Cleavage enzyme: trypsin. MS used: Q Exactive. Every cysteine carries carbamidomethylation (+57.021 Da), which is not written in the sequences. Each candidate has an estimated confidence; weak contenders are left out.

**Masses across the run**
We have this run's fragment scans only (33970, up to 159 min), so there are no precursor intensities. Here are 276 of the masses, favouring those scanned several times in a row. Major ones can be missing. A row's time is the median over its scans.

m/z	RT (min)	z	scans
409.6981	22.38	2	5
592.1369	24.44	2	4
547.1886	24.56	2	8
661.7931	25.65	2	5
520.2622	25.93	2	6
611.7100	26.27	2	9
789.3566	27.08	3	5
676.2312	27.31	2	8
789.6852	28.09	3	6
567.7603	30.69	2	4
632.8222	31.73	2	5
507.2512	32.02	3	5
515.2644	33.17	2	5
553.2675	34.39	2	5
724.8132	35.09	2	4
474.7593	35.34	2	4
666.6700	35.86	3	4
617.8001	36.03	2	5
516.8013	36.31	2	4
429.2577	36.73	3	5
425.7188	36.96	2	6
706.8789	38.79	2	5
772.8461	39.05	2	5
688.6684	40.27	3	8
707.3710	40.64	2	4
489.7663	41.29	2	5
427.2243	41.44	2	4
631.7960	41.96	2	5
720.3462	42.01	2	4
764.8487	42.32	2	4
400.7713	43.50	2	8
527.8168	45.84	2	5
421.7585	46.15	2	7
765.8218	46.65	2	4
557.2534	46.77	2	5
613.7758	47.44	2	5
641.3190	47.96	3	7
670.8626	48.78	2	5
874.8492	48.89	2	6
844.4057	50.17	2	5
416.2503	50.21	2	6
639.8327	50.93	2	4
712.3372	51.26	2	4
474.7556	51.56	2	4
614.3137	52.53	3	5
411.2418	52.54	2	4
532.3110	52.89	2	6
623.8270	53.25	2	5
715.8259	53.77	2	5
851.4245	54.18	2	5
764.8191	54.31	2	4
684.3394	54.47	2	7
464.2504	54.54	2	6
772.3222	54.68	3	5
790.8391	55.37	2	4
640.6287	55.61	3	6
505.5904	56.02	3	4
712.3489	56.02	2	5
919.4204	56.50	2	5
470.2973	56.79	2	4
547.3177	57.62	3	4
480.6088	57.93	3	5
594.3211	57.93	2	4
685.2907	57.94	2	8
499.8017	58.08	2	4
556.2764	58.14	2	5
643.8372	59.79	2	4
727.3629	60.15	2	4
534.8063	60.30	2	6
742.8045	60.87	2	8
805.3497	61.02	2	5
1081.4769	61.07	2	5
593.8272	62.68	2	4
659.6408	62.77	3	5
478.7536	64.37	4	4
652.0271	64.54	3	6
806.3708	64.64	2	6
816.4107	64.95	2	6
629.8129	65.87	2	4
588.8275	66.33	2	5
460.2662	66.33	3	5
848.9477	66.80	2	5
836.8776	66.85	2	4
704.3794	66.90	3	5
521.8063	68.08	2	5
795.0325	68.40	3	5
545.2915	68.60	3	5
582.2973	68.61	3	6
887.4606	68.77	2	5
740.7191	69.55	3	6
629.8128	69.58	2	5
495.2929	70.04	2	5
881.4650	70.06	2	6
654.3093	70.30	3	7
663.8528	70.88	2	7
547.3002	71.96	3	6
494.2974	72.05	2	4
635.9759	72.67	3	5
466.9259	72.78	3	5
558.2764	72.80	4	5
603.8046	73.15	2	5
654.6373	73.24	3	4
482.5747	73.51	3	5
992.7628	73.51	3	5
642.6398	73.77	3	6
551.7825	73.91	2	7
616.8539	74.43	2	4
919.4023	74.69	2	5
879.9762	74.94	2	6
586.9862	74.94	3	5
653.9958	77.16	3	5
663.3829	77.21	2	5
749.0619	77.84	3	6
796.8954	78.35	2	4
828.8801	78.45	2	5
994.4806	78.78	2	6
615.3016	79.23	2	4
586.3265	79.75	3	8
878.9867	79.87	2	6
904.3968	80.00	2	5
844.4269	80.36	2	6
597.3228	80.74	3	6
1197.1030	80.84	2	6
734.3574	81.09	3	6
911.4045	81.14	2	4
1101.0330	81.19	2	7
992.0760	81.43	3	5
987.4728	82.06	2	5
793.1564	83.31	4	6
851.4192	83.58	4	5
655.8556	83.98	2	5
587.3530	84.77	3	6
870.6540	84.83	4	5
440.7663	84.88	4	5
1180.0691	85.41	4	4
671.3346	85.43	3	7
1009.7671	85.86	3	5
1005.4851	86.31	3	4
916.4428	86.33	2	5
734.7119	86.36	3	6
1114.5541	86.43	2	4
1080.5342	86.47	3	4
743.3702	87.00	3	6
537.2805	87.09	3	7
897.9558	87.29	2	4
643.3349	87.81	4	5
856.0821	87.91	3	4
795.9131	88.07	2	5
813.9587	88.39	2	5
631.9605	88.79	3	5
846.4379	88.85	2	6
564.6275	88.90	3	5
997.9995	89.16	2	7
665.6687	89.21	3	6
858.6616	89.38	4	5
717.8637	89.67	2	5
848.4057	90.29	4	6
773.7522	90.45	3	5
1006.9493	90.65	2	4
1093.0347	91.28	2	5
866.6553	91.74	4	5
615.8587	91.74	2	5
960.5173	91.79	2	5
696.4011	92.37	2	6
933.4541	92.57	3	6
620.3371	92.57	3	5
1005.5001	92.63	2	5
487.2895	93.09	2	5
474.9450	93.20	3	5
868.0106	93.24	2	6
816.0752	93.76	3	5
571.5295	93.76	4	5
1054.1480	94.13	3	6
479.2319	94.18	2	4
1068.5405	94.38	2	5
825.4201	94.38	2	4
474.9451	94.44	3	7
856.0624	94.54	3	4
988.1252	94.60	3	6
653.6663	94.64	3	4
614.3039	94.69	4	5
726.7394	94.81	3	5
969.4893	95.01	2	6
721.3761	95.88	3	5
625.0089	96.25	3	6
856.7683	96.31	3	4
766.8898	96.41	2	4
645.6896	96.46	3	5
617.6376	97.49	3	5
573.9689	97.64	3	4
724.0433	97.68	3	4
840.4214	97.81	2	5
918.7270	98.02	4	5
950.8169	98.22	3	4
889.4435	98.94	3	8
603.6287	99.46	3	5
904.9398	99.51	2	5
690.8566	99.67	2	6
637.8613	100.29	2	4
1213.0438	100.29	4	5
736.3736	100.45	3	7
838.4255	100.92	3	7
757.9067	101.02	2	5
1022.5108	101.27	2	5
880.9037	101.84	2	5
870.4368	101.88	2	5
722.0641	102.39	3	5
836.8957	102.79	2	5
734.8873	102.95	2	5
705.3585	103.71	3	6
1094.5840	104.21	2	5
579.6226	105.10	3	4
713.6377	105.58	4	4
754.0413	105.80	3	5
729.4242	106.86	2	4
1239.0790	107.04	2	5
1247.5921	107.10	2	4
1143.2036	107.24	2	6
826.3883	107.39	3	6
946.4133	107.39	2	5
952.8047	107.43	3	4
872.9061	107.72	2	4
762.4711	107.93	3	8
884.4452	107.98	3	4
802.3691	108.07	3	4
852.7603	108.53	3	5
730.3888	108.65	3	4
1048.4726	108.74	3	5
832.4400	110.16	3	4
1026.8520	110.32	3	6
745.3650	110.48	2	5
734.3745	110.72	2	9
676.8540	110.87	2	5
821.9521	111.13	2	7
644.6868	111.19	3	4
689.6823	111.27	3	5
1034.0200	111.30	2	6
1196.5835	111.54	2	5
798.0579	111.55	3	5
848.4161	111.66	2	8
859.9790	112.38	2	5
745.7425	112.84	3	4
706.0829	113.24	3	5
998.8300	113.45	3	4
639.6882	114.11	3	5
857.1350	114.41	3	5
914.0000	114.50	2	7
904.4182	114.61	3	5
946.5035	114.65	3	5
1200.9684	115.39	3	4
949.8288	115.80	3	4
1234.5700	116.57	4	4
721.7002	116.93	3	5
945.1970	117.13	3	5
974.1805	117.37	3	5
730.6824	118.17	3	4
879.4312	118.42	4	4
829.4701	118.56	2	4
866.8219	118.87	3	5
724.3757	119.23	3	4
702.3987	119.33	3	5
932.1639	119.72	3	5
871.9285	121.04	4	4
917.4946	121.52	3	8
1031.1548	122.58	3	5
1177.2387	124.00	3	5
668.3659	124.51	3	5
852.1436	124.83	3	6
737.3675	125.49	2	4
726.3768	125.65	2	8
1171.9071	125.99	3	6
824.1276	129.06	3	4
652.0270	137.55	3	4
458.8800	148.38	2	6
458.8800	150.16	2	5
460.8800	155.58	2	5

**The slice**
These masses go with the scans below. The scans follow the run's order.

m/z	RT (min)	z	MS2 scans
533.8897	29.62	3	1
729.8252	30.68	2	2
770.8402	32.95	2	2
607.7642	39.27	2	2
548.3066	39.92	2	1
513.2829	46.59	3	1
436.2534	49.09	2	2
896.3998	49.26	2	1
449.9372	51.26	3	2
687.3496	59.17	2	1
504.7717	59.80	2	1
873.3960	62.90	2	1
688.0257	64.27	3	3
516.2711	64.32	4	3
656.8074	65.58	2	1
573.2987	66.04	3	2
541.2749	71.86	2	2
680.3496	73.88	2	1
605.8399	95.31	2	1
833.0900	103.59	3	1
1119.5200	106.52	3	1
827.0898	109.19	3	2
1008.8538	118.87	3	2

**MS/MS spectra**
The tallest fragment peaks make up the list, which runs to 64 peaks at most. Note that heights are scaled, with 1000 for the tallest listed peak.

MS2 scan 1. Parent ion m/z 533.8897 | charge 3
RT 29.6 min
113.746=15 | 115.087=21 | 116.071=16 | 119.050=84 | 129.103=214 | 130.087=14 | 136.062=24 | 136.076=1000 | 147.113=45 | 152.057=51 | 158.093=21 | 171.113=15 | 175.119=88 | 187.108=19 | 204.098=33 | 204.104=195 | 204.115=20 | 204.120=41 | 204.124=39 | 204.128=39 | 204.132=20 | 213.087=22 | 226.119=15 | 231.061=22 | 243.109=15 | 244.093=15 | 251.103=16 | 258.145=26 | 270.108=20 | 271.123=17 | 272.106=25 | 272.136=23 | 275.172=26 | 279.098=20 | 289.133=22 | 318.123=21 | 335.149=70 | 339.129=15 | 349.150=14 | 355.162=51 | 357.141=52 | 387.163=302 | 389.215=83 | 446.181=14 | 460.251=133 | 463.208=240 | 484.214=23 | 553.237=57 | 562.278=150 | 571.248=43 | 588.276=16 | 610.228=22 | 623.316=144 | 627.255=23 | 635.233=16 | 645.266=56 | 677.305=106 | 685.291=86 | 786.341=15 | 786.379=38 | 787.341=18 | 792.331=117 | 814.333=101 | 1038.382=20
Peaks accounted for:
mz,ion
175.119,y1 +R
335.149,y2 +C
463.208,y3 +Q
562.278,y4 +V
677.305,y5 +D
792.331,y6 +D
289.133,b2 +CK
645.266,b6
1038.382,b9 +YDD
158.093,y1-NH3
318.123,y2-NH3
446.181,y3-NH3
271.123,b2-H2O
272.106,b2-NH3
627.255,b6-H2O
213.087,int. PD
231.061,int. DD
251.103,int. SY
270.108,int. PDG
279.098,int. YD
357.141,int. PDGS
635.233,int. PDGSYD
136.076,imm. Y
Likeliest peptide: CKPDGSYDDVQCR
Estimated confidence: 98%
Further peaks fit a co-eluting peptide: RDDPSNEYYANQK [z=3] - y1 147.113, b2 272.136, y2 275.172, b3 387.163, y3 389.215, y4 460.251, b4 484.214, b5 571.248, y5 623.316, b6 685.291, y6 786.379, b7 814.333

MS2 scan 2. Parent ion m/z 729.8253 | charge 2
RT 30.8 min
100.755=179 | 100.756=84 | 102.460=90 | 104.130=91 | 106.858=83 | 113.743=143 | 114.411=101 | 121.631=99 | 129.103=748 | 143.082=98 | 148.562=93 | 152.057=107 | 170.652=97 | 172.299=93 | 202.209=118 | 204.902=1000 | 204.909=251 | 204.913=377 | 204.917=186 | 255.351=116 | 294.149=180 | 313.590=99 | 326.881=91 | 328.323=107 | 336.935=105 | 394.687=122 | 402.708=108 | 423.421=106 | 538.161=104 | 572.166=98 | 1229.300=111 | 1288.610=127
Peaks accounted for:
mz,ion
294.149,y2 +M[+15.9949]K
129.103,y1-H2O
Likeliest peptide: KFDEESVQSDM[+15.9949]K
Estimated confidence: 60%

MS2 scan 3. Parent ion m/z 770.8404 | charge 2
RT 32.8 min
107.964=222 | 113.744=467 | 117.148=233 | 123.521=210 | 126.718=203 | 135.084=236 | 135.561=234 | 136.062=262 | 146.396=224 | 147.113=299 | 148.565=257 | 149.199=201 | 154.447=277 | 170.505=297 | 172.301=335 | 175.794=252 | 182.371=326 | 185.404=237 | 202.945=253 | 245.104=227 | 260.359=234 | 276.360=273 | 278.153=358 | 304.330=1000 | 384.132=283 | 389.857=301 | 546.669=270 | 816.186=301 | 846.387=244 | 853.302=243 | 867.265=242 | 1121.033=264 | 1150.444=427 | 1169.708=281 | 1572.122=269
Peaks accounted for:
mz,ion
147.113,y1 +K
278.153,y2 +M
1150.444,b11
Likeliest peptide: RECSGDASESALMK
Estimated confidence: 60%

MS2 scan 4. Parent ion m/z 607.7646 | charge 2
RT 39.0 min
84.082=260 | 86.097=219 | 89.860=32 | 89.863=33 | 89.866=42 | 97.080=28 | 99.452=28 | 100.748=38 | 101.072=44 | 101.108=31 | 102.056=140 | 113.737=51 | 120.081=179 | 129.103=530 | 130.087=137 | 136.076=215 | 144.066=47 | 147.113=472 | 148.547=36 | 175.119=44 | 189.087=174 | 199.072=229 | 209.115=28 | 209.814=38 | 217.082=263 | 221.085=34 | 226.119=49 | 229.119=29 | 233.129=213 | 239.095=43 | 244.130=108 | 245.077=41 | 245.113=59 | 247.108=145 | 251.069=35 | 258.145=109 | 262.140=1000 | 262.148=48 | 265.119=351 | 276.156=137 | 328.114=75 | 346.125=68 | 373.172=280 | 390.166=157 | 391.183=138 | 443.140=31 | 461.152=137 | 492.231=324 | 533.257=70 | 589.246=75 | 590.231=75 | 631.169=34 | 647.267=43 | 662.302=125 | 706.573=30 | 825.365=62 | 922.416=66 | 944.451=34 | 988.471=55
Peaks accounted for:
mz,ion
147.113,y1 +K
276.156,y2 +E
391.183,y3 +D
533.257,y5 +AA
662.302,y6 +E
825.365,y7 +Y
922.416,y8 +P
390.166,b3 +EYP
129.103,y1-H2O
130.087,y1-NH3
258.145,y2-H2O
373.172,y3-H2O
102.056,a1
265.119,a2
647.267,int. PYEAAD
84.082,imm. K-NH3
101.108,imm. K
136.076,imm. Y
Likeliest peptide: EYPYEAADEK
Estimated confidence: 99%

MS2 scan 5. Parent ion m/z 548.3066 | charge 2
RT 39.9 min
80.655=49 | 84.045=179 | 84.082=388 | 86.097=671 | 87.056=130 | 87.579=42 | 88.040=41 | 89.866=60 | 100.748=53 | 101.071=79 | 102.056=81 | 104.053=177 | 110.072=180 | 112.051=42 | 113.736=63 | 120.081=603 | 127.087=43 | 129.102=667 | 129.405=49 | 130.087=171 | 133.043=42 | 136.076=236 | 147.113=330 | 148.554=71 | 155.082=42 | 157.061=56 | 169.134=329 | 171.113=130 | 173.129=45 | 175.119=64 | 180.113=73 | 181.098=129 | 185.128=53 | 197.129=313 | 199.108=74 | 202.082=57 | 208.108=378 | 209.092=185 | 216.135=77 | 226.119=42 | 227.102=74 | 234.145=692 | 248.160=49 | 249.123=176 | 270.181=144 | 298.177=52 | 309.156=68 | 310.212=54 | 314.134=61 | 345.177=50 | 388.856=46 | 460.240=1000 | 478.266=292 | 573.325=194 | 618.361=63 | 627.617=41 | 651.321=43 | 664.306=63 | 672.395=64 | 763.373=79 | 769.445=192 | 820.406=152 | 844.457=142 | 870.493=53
Peaks accounted for:
mz,ion
147.113,y1 +K
234.145,y2 +S
460.240,y4 +PE
573.325,y5 +I
672.395,y6 +V
769.445,y7 +P
870.493,y8 +T
226.119,b2 +QP
129.102,y1-H2O
130.087,y1-NH3
216.135,y2-H2O
345.177,y3-H2O
208.108,b2-H2O
209.092,b2-NH3
309.156,b3-H2O
618.361,b6-H2O
844.457,b8-H2O
101.071,a1
169.134,int. PV-CO
171.113,int. PT-CO
181.098,int. PT-H2O
197.129,int. PV
199.108,int. PT
227.102,int. PE
298.177,int. TPV
310.212,int. PVI
314.134,int. PES
84.045,imm. E-H2O
84.082,imm. K-NH3
86.097,imm. L/I
102.056,imm. E
Likeliest peptide: QPTPVIPESK
Estimated confidence: 99%

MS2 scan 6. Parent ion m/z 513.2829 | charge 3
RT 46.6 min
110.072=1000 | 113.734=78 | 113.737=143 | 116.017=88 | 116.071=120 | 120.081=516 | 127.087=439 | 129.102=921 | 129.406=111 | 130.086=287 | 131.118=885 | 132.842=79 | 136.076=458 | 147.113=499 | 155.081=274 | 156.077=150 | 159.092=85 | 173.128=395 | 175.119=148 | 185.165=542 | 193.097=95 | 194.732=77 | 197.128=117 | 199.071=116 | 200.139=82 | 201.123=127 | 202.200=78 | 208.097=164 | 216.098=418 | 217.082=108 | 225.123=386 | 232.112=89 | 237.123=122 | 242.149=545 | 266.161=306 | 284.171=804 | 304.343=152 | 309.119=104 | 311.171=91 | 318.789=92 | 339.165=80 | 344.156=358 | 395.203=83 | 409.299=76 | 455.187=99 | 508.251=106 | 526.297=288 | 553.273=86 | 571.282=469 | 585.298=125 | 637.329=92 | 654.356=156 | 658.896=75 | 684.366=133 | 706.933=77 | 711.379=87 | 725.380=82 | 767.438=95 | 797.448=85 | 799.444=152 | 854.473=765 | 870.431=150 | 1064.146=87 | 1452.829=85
Peaks accounted for:
mz,ion
147.113,y1 +K
284.171,y2 +H
526.297,y4 +LE
654.356,y5 +Q
767.438,y6 +L
854.473,y7 +S
242.149,b2 +LQ
585.298,b5 +SQQ
684.366,b6 +V
129.102,y1-H2O
130.086,y1-NH3
266.161,y2-H2O
395.203,y3-H2O
637.329,y5-NH3
225.123,b2-NH3
311.171,b3-H2O
344.156,int. QSQ
508.251,int. QLEH
110.072,imm. H
Likeliest peptide: LQSQQVSLQLEHK
Estimated confidence: 99%

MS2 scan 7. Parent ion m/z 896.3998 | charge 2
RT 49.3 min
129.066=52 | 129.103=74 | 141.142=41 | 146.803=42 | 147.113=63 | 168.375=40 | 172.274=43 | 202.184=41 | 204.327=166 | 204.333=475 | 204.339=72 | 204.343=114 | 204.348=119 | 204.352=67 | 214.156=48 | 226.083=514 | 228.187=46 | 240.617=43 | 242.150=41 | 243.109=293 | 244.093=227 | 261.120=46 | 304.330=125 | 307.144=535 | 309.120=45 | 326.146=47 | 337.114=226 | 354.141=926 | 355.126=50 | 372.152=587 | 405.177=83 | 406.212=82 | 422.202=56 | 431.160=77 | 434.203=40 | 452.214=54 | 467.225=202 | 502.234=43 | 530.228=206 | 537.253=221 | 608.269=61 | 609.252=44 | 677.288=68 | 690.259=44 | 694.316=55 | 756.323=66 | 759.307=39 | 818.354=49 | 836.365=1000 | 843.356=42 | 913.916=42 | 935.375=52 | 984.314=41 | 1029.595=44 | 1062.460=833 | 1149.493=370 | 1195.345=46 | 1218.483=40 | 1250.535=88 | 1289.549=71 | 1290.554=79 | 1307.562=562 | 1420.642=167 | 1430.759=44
Peaks accounted for:
mz,ion
147.113,y1 +K
307.144,y2 +C
406.212,y3 +V
537.253,y4 +M
836.365,y7 +PSD
1062.460,y9 +PE
1149.493,y10 +S
1250.535,y11 +T
1307.562,y12 +G
1420.642,y13 +L
244.093,b2 +EN
372.152,b3 +Q
129.103,y1-H2O
818.354,y7-H2O
1289.549,y12-H2O
226.083,b2-H2O
354.141,b3-H2O
355.126,b3-NH3
467.225,b4-H2O
214.156,int. QL-CO
242.150,int. QL
243.109,int. NQ
431.160,int. PSDM
530.228,int. PSDMV
690.259,int. PSDMVC
1290.554,y12-H2O 13C
Likeliest peptide: ENQLGTSPEPSDMVCK
Estimated confidence: 99%

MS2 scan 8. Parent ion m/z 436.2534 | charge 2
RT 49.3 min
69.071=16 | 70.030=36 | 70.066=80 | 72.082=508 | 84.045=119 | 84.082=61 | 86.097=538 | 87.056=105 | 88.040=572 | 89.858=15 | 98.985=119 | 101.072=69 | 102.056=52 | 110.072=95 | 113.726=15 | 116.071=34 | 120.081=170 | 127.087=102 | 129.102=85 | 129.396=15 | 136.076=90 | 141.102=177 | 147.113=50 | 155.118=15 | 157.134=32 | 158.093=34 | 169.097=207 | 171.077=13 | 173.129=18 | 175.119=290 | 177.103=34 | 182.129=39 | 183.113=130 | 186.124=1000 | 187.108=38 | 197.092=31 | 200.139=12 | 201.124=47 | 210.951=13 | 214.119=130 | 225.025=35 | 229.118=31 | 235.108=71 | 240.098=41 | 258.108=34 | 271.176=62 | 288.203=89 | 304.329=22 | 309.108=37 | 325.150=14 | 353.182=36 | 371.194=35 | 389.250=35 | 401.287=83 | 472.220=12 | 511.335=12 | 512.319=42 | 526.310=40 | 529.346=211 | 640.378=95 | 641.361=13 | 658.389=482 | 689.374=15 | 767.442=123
Peaks accounted for:
mz,ion
175.119,y1 +R
288.203,y2 +I
401.287,y3 +L
529.346,y4 +Q
658.389,y5 +E
214.119,b2 +NV
158.093,y1-NH3
271.176,y2-NH3
511.335,y4-H2O
512.319,y4-NH3
640.378,y5-H2O
641.361,y5-NH3
197.092,b2-NH3
325.150,b3-H2O
87.056,a1
186.124,a2
201.124,int. VE-CO
229.118,int. VE
240.098,int. EQ-H2O
258.108,int. EQ
353.182,int. EQL-H2O
371.194,int. EQL
72.082,imm. V
84.045,imm. E-H2O
86.097,imm. L/I
101.072,imm. Q
102.056,imm. E
Likeliest peptide: NVEQLIR
Estimated confidence: 98%

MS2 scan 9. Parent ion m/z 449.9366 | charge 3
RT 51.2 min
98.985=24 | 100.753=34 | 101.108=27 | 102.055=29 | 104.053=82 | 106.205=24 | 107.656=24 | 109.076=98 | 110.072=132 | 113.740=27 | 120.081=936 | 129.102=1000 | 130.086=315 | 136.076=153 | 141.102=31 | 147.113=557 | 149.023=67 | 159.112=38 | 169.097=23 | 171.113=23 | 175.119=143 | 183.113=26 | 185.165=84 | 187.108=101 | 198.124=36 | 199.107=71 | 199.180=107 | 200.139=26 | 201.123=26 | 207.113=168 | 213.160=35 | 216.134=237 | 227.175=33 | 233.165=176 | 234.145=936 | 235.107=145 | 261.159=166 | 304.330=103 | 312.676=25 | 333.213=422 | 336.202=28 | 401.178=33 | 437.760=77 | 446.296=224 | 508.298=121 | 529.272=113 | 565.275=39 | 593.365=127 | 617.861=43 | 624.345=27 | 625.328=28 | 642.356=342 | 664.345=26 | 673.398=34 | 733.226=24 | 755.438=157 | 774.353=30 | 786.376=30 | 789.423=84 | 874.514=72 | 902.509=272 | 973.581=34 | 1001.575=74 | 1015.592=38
Peaks accounted for:
mz,ion
147.113,y1 +K
234.145,y2 +S
333.213,y3 +V
446.296,y4 +I
593.365,y5 +F
617.861,y10^2
642.356,b5
755.438,b6 +L
902.509,b7 +F
1015.592,b8 +I
508.298,b8^2
129.102,y1-H2O
130.086,y1-NH3
216.134,y2-H2O
624.345,b5-H2O
625.328,b5-NH3
312.676,b5-H2O^2
874.514,a7
159.112,int. VS-CO
169.097,int. VS-H2O
185.165,int. IV-CO
187.108,int. VS
213.160,int. IV
233.165,int. LF-CO
261.159,int. LF
401.178,int. RED
529.272,int. KRED
101.108,imm. K
102.055,imm. E
120.081,imm. F
Likeliest peptide: IKREDLFIVSK
Estimated confidence: 99%

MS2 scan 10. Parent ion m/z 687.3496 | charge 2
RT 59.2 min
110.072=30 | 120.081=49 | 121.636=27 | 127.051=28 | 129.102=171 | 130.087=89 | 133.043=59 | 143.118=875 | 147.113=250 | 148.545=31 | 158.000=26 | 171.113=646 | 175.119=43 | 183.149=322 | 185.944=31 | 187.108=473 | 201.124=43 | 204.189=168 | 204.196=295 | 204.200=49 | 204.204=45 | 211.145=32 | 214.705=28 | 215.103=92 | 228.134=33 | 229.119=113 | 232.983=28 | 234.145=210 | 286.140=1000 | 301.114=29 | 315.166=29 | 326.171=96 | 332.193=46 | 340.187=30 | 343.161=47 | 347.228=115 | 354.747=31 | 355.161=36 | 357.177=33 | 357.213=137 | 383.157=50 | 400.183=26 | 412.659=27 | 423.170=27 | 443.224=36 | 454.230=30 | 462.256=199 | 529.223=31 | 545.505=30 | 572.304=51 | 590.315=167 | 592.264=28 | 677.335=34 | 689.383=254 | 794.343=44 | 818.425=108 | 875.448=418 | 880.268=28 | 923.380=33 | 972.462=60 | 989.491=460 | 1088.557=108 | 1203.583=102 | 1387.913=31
Peaks accounted for:
mz,ion
147.113,y1 +K
234.145,y2 +S
347.228,y3 +L
462.256,y4 +D
590.315,y5 +Q
689.383,y6 +V
818.425,y7 +E
875.448,y8 +G
989.491,y9 +N
1088.557,y10 +V
1203.583,y11 +D
171.113,b2 +GL
286.140,b3 +D
129.102,y1-H2O
130.087,y1-NH3
572.304,y5-H2O
972.462,y9-NH3
143.118,a2
187.108,int. DV-CO
201.124,int. LS
215.103,int. DV
228.134,int. VQ
229.119,int. LD
301.114,int. NGE
343.161,int. VQD
357.177,int. EVQ
400.183,int. VNGE
Likeliest peptide: GLDVNGEVQDLSK
Estimated confidence: 99%

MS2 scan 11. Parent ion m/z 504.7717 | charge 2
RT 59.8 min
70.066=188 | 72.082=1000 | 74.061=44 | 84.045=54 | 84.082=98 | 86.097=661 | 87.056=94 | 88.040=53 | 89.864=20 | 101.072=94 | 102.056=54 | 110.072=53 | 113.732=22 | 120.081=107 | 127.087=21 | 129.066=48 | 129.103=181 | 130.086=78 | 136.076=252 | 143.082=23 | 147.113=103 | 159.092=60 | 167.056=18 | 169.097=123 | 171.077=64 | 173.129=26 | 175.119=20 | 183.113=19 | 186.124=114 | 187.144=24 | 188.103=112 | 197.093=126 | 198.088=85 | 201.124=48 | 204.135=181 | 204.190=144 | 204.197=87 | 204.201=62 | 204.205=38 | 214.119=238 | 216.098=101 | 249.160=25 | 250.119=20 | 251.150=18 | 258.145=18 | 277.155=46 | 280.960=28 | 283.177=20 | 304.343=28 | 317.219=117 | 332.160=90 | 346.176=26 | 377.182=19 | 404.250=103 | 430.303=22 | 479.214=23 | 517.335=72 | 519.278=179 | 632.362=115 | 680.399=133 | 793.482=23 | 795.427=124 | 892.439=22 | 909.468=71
Peaks accounted for:
mz,ion
147.113,y1 +K
204.135,y2 +G
317.219,y3 +L
404.250,y4 +S
519.278,y5 +D
632.362,y6 +L
795.427,y7 +Y
909.468,y8 +N
214.119,b2 +VN
377.182,b3 +Y
129.103,y1-H2O
130.086,y1-NH3
892.439,y8-NH3
197.093,b2-NH3
186.124,a2
173.129,int. SL-CO
183.113,int. SL-H2O
201.124,int. SL
249.160,int. YL-CO
258.145,int. SLG
277.155,int. YL
479.214,int. YLDS
72.082,imm. V
84.082,imm. K-NH3
86.097,imm. L/I
87.056,imm. N
88.040,imm. D
136.076,imm. Y
Likeliest peptide: VNYLDSLGK
Estimated confidence: 99%
Further peaks fit a co-eluting peptide: NTIYSIGLK [z=2] - b2 216.098, y4 430.303, y5 517.335, y6 680.399, y7 793.482

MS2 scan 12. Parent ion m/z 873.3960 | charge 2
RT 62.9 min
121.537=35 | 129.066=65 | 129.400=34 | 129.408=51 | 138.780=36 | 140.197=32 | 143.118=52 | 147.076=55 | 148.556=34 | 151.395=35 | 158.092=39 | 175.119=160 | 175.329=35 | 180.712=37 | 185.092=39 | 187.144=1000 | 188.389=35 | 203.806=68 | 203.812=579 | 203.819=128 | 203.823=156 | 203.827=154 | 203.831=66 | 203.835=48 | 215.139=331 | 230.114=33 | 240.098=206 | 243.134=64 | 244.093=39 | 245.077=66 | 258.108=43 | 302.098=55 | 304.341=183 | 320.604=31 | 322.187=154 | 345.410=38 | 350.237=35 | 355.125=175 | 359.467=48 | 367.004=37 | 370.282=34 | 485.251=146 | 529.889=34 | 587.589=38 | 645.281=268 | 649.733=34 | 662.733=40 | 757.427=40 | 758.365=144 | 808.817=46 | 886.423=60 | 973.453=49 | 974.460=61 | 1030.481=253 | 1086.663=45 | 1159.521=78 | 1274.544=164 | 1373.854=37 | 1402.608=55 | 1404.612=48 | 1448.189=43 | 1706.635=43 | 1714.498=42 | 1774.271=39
Peaks accounted for:
mz,ion
175.119,y1 +R
322.187,y2 +F
485.251,y3 +Y
645.281,y4 +C
758.365,y5 +I
886.423,y6 +Q
973.453,y7 +S
1030.481,y8 +G
1159.521,y9 +E
1274.544,y10 +D
1402.608,y11 +Q
215.139,b2 +TL
158.092,y1-NH3
187.144,a2
230.114,int. EQ-CO
240.098,int. EQ-H2O
243.134,int. LE
244.093,int. QD
245.077,int. DE
258.108,int. EQ
302.098,int. DEG
Likeliest peptide: TLEQDEGSQICYFR
Estimated confidence: 99%

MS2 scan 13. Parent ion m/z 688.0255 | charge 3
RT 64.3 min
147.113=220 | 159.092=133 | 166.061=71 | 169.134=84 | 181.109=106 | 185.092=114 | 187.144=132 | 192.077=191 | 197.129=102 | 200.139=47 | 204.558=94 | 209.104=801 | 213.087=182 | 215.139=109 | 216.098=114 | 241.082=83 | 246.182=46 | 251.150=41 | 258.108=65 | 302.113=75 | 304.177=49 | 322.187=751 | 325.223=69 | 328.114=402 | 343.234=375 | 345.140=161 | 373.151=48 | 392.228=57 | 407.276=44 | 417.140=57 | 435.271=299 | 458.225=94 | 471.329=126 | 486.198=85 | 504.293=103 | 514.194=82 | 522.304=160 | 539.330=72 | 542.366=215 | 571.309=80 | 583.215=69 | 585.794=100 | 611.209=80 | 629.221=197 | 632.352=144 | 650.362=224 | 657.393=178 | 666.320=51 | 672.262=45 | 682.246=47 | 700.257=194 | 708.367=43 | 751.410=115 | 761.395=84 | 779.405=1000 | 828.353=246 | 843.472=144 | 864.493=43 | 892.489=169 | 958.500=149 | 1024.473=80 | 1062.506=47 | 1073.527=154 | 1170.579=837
Peaks accounted for:
mz,ion
147.113,y1 +K
246.182,y2 +V
343.234,y3 +P
471.329,y4 +K
542.366,y5 +A
657.393,y6 +D
843.472,y7 +W
958.500,y8 +D
1073.527,y9 +D
1170.579,y10 +P
585.794,y10^2
209.104,b2 +AH
322.187,b3 +L
435.271,b4 +L
522.304,b5 +S
650.362,b6 +Q
779.405,b7 +E
892.489,b8 +I
325.223,y3-H2O
304.177,b3-H2O
504.293,b5-H2O
632.352,b6-H2O
761.395,b7-H2O
181.109,a2
407.276,a4
751.410,a7
864.493,a8
169.134,int. PV-CO
185.092,int. PD-CO
197.129,int. PV
200.139,int. AK
213.087,int. PD
216.098,int. SQ
251.150,int. HL
258.108,int. QE
302.113,int. DW
328.114,int. PDD
345.140,int. SQE
373.151,int. WDA
417.140,int. DDW
458.225,int. LSQE
514.194,int. PDDW
629.221,int. PDDWD
700.257,int. PDDWDA
159.092,imm. W
Likeliest peptide: AHLLSQEIPDDWDAKPVK
Estimated confidence: 99%

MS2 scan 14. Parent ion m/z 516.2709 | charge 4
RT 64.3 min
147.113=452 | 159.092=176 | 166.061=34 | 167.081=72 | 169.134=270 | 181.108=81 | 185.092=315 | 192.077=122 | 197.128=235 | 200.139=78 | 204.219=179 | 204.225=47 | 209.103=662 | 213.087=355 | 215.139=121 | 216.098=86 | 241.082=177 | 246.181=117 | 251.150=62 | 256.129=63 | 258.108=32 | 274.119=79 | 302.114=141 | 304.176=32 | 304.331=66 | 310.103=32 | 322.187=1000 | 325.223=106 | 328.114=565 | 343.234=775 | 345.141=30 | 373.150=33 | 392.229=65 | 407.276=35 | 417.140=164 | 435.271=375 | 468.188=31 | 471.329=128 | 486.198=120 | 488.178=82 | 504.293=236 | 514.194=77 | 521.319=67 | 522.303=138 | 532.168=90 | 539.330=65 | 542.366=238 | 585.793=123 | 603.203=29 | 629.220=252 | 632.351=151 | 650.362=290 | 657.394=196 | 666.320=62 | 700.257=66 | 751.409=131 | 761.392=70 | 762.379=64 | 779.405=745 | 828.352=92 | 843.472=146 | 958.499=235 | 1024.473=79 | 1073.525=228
Same neutral mass as scan 13, at another charge and at about the same time. Shared peaks include that scan's y3, y4, y5, y6, y7, y8, y9 and y10^2.
Peaks accounted for:
mz,ion
147.113,y1 +K
246.181,y2 +V
343.234,y3 +P
471.329,y4 +K
542.366,y5 +A
657.394,y6 +D
843.472,y7 +W
958.499,y8 +D
1073.525,y9 +D
585.793,y10^2 +P
209.103,b2 +AH
322.187,b3 +L
435.271,b4 +L
522.303,b5 +S
650.362,b6 +Q
779.405,b7 +E
325.223,y3-H2O
304.176,b3-H2O
504.293,b5-H2O
632.351,b6-H2O
761.392,b7-H2O
762.379,b7-NH3
181.108,a2
407.276,a4
751.409,a7
169.134,int. PV-CO
185.092,int. PD-CO
197.128,int. PV
200.139,int. AK
213.087,int. PD
216.098,int. SQ
251.150,int. HL
258.108,int. QE
274.119,int. DW-CO
302.114,int. DW
328.114,int. PDD
345.141,int. SQE
373.150,int. WDA
417.140,int. DDW
488.178,int. DWDA
514.194,int. PDDW
532.168,int. DDWD
629.220,int. PDDWD
700.257,int. PDDWDA
159.092,imm. W
Likeliest peptide: AHLLSQEIPDDWDAKPVK
Estimated confidence: 99%

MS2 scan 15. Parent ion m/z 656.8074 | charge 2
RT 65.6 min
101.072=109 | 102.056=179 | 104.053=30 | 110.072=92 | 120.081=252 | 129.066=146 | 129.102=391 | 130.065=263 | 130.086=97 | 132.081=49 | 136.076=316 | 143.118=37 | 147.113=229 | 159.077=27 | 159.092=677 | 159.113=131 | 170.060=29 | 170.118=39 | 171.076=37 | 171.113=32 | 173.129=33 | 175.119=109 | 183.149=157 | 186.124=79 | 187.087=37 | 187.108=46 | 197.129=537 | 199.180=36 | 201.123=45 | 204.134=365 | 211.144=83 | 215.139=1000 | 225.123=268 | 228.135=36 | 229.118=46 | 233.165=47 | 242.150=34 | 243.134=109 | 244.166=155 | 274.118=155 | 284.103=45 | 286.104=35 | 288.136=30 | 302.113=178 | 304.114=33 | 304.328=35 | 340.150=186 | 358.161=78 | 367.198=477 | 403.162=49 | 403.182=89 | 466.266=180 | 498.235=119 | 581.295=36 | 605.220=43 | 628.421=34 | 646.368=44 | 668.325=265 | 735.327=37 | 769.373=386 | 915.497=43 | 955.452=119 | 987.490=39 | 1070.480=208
Peaks accounted for:
mz,ion
147.113,y1 +K
204.134,y2 +G
367.198,y3 +Y
466.266,y4 +V
581.295,y5 +D
668.325,y6 +S
769.373,y7 +T
955.452,y8 +W
1070.480,y9 +D
243.134,b2 +EI
358.161,b3 +D
129.102,y1-H2O
130.086,y1-NH3
186.124,y2-H2O
187.108,y2-NH3
225.123,b2-H2O
340.150,b3-H2O
102.056,a1
215.139,a2
201.123,int. ID-CO
229.118,int. ID
274.118,int. DW-CO
286.104,int. TSD-H2O
288.136,int. WT
302.113,int. DW
304.114,int. TSD
403.162,int. DWT
403.182,int. TSDV
136.076,imm. Y
159.092,imm. W
Likeliest peptide: EIDWTSDVYGK
Estimated confidence: 99%

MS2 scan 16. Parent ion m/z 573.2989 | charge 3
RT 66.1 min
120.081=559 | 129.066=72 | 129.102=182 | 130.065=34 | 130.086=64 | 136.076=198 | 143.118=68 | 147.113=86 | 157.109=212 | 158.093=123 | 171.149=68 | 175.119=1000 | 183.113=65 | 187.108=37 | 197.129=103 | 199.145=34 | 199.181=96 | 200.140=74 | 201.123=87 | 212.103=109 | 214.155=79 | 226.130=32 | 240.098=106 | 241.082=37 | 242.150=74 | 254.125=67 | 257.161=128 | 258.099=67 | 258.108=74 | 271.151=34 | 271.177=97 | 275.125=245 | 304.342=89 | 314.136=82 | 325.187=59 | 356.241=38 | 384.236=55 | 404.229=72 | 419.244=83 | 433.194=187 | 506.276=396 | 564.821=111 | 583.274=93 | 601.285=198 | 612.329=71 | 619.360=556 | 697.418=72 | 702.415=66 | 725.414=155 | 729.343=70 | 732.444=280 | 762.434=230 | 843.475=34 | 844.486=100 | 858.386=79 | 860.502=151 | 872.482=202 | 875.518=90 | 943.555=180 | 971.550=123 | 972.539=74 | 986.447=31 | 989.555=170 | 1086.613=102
Peaks accounted for:
mz,ion
175.119,y1 +R
419.244,y3 +ML
506.276,y4 +S
619.360,y5 +L
732.444,y6 +L
860.502,y7 +Q
275.125,b2 +HH
433.194,b4 +TG
601.285,b6 +PA
729.343,b7 +Q
858.386,b8 +E
986.447,b9 +Q
157.109,y1-H2O
158.093,y1-NH3
271.177,y2-NH3
843.475,y7-NH3
583.274,b6-H2O
183.113,int. LS-H2O
201.123,int. LS
214.155,int. QL-CO
240.098,int. QE-H2O
242.150,int. QL
258.108,int. QE
Likeliest peptide: HHTGPAQEQLLSMLR
Estimated confidence: 99%

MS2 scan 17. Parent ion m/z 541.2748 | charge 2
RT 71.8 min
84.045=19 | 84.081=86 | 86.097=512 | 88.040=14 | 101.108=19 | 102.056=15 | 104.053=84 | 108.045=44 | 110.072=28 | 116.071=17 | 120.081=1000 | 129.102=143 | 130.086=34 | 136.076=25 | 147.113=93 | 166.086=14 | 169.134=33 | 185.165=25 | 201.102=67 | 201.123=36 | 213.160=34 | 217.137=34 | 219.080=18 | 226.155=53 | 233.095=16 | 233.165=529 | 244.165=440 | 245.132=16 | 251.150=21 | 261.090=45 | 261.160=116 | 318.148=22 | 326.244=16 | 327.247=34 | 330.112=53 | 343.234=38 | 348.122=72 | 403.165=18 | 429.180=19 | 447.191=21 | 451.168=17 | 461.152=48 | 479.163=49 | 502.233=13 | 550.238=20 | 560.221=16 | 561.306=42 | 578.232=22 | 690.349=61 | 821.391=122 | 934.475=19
Peaks accounted for:
mz,ion
147.113,y1 +K
244.165,y2 +P
343.234,y3 +V
561.306,y5 +SM
690.349,y6 +E
821.391,y7 +M
934.475,y8 +L
261.160,b2 +FL
129.102,y1-H2O
130.086,y1-NH3
226.155,y2-H2O
233.165,a2
217.137,int. LM-CO
219.080,int. SM
233.095,int. ME-CO
245.132,int. LM
261.090,int. ME
318.148,int. SMV
330.112,int. MES-H2O
348.122,int. MES
447.191,int. ESMV
479.163,int. MESM
84.045,imm. E-H2O
84.081,imm. K-NH3
86.097,imm. L/I
101.108,imm. K
102.056,imm. E
104.053,imm. M
120.081,imm. F
Likeliest peptide: FLMESMVPK
Estimated confidence: 99%

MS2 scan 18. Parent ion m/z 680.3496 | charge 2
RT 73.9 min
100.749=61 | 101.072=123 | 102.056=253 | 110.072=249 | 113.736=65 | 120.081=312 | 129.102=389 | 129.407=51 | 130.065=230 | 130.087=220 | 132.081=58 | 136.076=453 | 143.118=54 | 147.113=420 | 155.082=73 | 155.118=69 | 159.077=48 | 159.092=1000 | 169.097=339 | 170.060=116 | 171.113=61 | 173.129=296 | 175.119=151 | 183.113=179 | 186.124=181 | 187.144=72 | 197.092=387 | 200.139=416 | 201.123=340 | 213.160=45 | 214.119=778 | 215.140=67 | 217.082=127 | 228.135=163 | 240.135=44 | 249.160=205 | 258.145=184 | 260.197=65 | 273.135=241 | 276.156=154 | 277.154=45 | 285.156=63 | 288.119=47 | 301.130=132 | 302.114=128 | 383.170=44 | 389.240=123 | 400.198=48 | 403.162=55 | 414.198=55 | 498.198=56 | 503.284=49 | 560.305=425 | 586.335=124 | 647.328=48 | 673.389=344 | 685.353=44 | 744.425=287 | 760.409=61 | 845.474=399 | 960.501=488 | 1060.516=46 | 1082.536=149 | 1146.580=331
Peaks accounted for:
mz,ion
147.113,y1 +K
276.156,y2 +E
560.305,y5 +ANV
673.389,y6 +L
744.425,y7 +A
845.474,y8 +T
960.501,y9 +D
1146.580,y10 +W
214.119,b2 +VN
400.198,b3 +W
129.102,y1-H2O
130.087,y1-NH3
258.145,y2-H2O
197.092,b2-NH3
383.170,b3-NH3
498.198,b4-NH3
186.124,a2
217.082,int. DT
273.135,int. NW-CO
285.156,int. ANV
288.119,int. DTA
301.130,int. NW
302.114,int. WD
403.162,int. WDT
414.198,int. ANVE
102.056,imm. E
159.092,imm. W
Likeliest peptide: VNWDTALANVEK
Estimated confidence: 99%

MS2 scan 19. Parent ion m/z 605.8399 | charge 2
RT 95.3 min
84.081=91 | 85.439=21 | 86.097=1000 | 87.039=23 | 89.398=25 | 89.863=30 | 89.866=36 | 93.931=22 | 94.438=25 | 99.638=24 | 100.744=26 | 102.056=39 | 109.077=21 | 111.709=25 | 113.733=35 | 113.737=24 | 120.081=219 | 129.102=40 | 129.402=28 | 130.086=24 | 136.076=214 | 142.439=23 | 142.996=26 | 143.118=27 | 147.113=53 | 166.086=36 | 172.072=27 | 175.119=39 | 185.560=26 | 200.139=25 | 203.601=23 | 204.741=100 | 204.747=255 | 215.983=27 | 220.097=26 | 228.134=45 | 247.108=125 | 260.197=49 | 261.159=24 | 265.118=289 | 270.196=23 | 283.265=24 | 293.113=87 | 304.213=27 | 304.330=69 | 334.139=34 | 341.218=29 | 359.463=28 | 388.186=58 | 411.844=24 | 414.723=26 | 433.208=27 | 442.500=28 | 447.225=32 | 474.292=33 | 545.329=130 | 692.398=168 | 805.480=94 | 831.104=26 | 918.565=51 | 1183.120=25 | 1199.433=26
Peaks accounted for:
mz,ion
147.113,y1 +K
260.197,y2 +L
474.292,y4 +DV
545.329,y5 +A
692.398,y6 +F
805.480,y7 +L
918.565,y8 +L
293.113,b2 +EY
129.102,y1-H2O
130.086,y1-NH3
388.186,b3-H2O
102.056,a1
265.118,a2
261.159,int. LF
334.139,int. FAD
433.208,int. FADV
447.225,int. LFAD
84.081,imm. K-NH3
86.097,imm. L/I
120.081,imm. F
136.076,imm. Y
Likeliest peptide: EYLLFADVLK
Estimated confidence: 99%

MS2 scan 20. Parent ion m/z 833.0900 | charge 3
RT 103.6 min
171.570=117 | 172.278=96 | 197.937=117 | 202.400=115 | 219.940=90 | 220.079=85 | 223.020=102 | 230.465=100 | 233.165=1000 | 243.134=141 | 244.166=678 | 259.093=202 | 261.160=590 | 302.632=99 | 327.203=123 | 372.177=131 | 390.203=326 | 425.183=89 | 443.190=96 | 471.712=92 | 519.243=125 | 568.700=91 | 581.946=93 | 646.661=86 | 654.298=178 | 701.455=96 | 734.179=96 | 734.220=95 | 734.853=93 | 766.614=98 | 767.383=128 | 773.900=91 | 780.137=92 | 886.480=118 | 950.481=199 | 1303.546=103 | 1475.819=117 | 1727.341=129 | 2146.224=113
Peaks accounted for:
mz,ion
244.166,y2 +PK
950.481,y7
261.160,b2 +IF
390.203,b3 +E
519.243,b4 +E
327.203,y3-CH4SO
886.480,y7-CH4SO
233.165,a2
243.134,int. EL
259.093,int. EE
372.177,int. EEL
654.298,int. PGQSHF
Likeliest peptide: IFEELFPGQSHFIPYLWM[+15.9949]PK selected as M+2
Estimated confidence: 70%
Alternatives: IFEELFPGQSHFIP[+15.9949]YLWMPK selected as M+2 - 5%; IFEELFPGQSHFIPYLW[+15.9949]MPK selected as M+2 - 5%
The doubt is over which residue is modified.

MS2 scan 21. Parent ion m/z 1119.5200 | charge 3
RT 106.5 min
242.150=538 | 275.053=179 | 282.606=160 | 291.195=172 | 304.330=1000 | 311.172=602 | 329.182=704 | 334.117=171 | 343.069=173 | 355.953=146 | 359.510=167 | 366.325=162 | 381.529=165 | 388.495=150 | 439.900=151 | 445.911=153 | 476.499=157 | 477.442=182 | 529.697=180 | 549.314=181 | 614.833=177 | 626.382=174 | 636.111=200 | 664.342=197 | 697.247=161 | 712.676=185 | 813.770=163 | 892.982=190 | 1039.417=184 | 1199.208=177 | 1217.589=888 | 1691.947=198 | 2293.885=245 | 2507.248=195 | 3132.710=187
Peaks accounted for:
mz,ion
549.314,y4
664.342,y5 +D
1217.589,y10
242.150,b2 +LQ
329.182,b3 +S
311.172,b3-H2O
Likeliest peptide: LQSMPFTTWYTDMHGDLLPINNDDNFLR selected as M+2
Estimated confidence: 55%

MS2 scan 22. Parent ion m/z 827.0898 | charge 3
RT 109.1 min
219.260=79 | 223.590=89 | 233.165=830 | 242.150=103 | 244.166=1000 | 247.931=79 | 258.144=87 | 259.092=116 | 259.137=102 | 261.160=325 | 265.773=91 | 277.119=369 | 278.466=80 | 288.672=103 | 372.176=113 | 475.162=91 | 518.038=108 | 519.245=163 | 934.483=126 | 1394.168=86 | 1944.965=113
Peaks accounted for:
mz,ion
244.166,y2 +PK
934.483,y7
261.160,b2 +IF
519.245,b4 +EE
233.165,a2
259.092,int. EE
277.119,int. FE
372.176,int. EEL
Likeliest peptide: IFEELFPGQSHFIPYLWMPK
Estimated confidence: 60%

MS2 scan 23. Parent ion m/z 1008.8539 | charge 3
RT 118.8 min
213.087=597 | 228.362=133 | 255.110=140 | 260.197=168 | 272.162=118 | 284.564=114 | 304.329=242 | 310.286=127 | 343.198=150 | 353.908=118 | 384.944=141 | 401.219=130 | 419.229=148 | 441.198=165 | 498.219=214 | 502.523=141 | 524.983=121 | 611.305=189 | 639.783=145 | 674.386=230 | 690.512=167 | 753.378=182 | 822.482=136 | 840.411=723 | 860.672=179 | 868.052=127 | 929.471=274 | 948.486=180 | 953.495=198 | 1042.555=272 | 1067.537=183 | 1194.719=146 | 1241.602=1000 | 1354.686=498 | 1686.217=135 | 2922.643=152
Peaks accounted for:
mz,ion
260.197,y2 +LK
753.378,y7
840.411,y8 +S
953.495,y9 +L
1067.537,y10 +N
1241.602,y12 +SS
1354.686,y13 +I
419.229,b4
674.386,b7 +LAA
401.219,b4-H2O
929.471,b10-H2O
1042.555,b11-H2O
213.087,int. PD
272.162,int. LSA
343.198,int. SALA
441.198,int. PDVE
498.219,int. PDVEG
611.305,int. PDVEGI
Likeliest peptide: FLSALAADGTIPDVEGIISSNLSSGFDSLK
Estimated confidence: 90%

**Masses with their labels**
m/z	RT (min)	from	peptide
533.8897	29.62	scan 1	CKPDGSYDDVQCR
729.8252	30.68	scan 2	KFDEESVQSDM[+15.9949]K (uncertain)
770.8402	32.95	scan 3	RECSGDASESALMK (uncertain)
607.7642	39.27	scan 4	EYPYEAADEK
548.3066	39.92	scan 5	QPTPVIPESK
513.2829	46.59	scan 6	LQSQQVSLQLEHK
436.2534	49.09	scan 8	NVEQLIR
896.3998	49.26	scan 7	ENQLGTSPEPSDMVCK
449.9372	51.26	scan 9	IKREDLFIVSK
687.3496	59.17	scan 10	GLDVNGEVQDLSK
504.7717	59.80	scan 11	VNYLDSLGK
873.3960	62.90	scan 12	TLEQDEGSQICYFR
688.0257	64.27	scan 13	AHLLSQEIPDDWDAKPVK
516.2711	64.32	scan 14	AHLLSQEIPDDWDAKPVK
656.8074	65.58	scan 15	EIDWTSDVYGK
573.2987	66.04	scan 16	HHTGPAQEQLLSMLR
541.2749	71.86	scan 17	FLMESMVPK
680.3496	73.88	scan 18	VNWDTALANVEK
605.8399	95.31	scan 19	EYLLFADVLK
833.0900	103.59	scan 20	IFEELFPGQSHFIPYLWM[+15.9949]PK selected as M+2 (site uncertain)
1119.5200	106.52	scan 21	LQSMPFTTWYTDMHGDLLPINNDDNFLR selected as M+2 (uncertain)
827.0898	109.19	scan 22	IFEELFPGQSHFIPYLWMPK (uncertain)
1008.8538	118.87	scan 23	FLSALAADGTIPDVEGIISSNLSSGFDSLK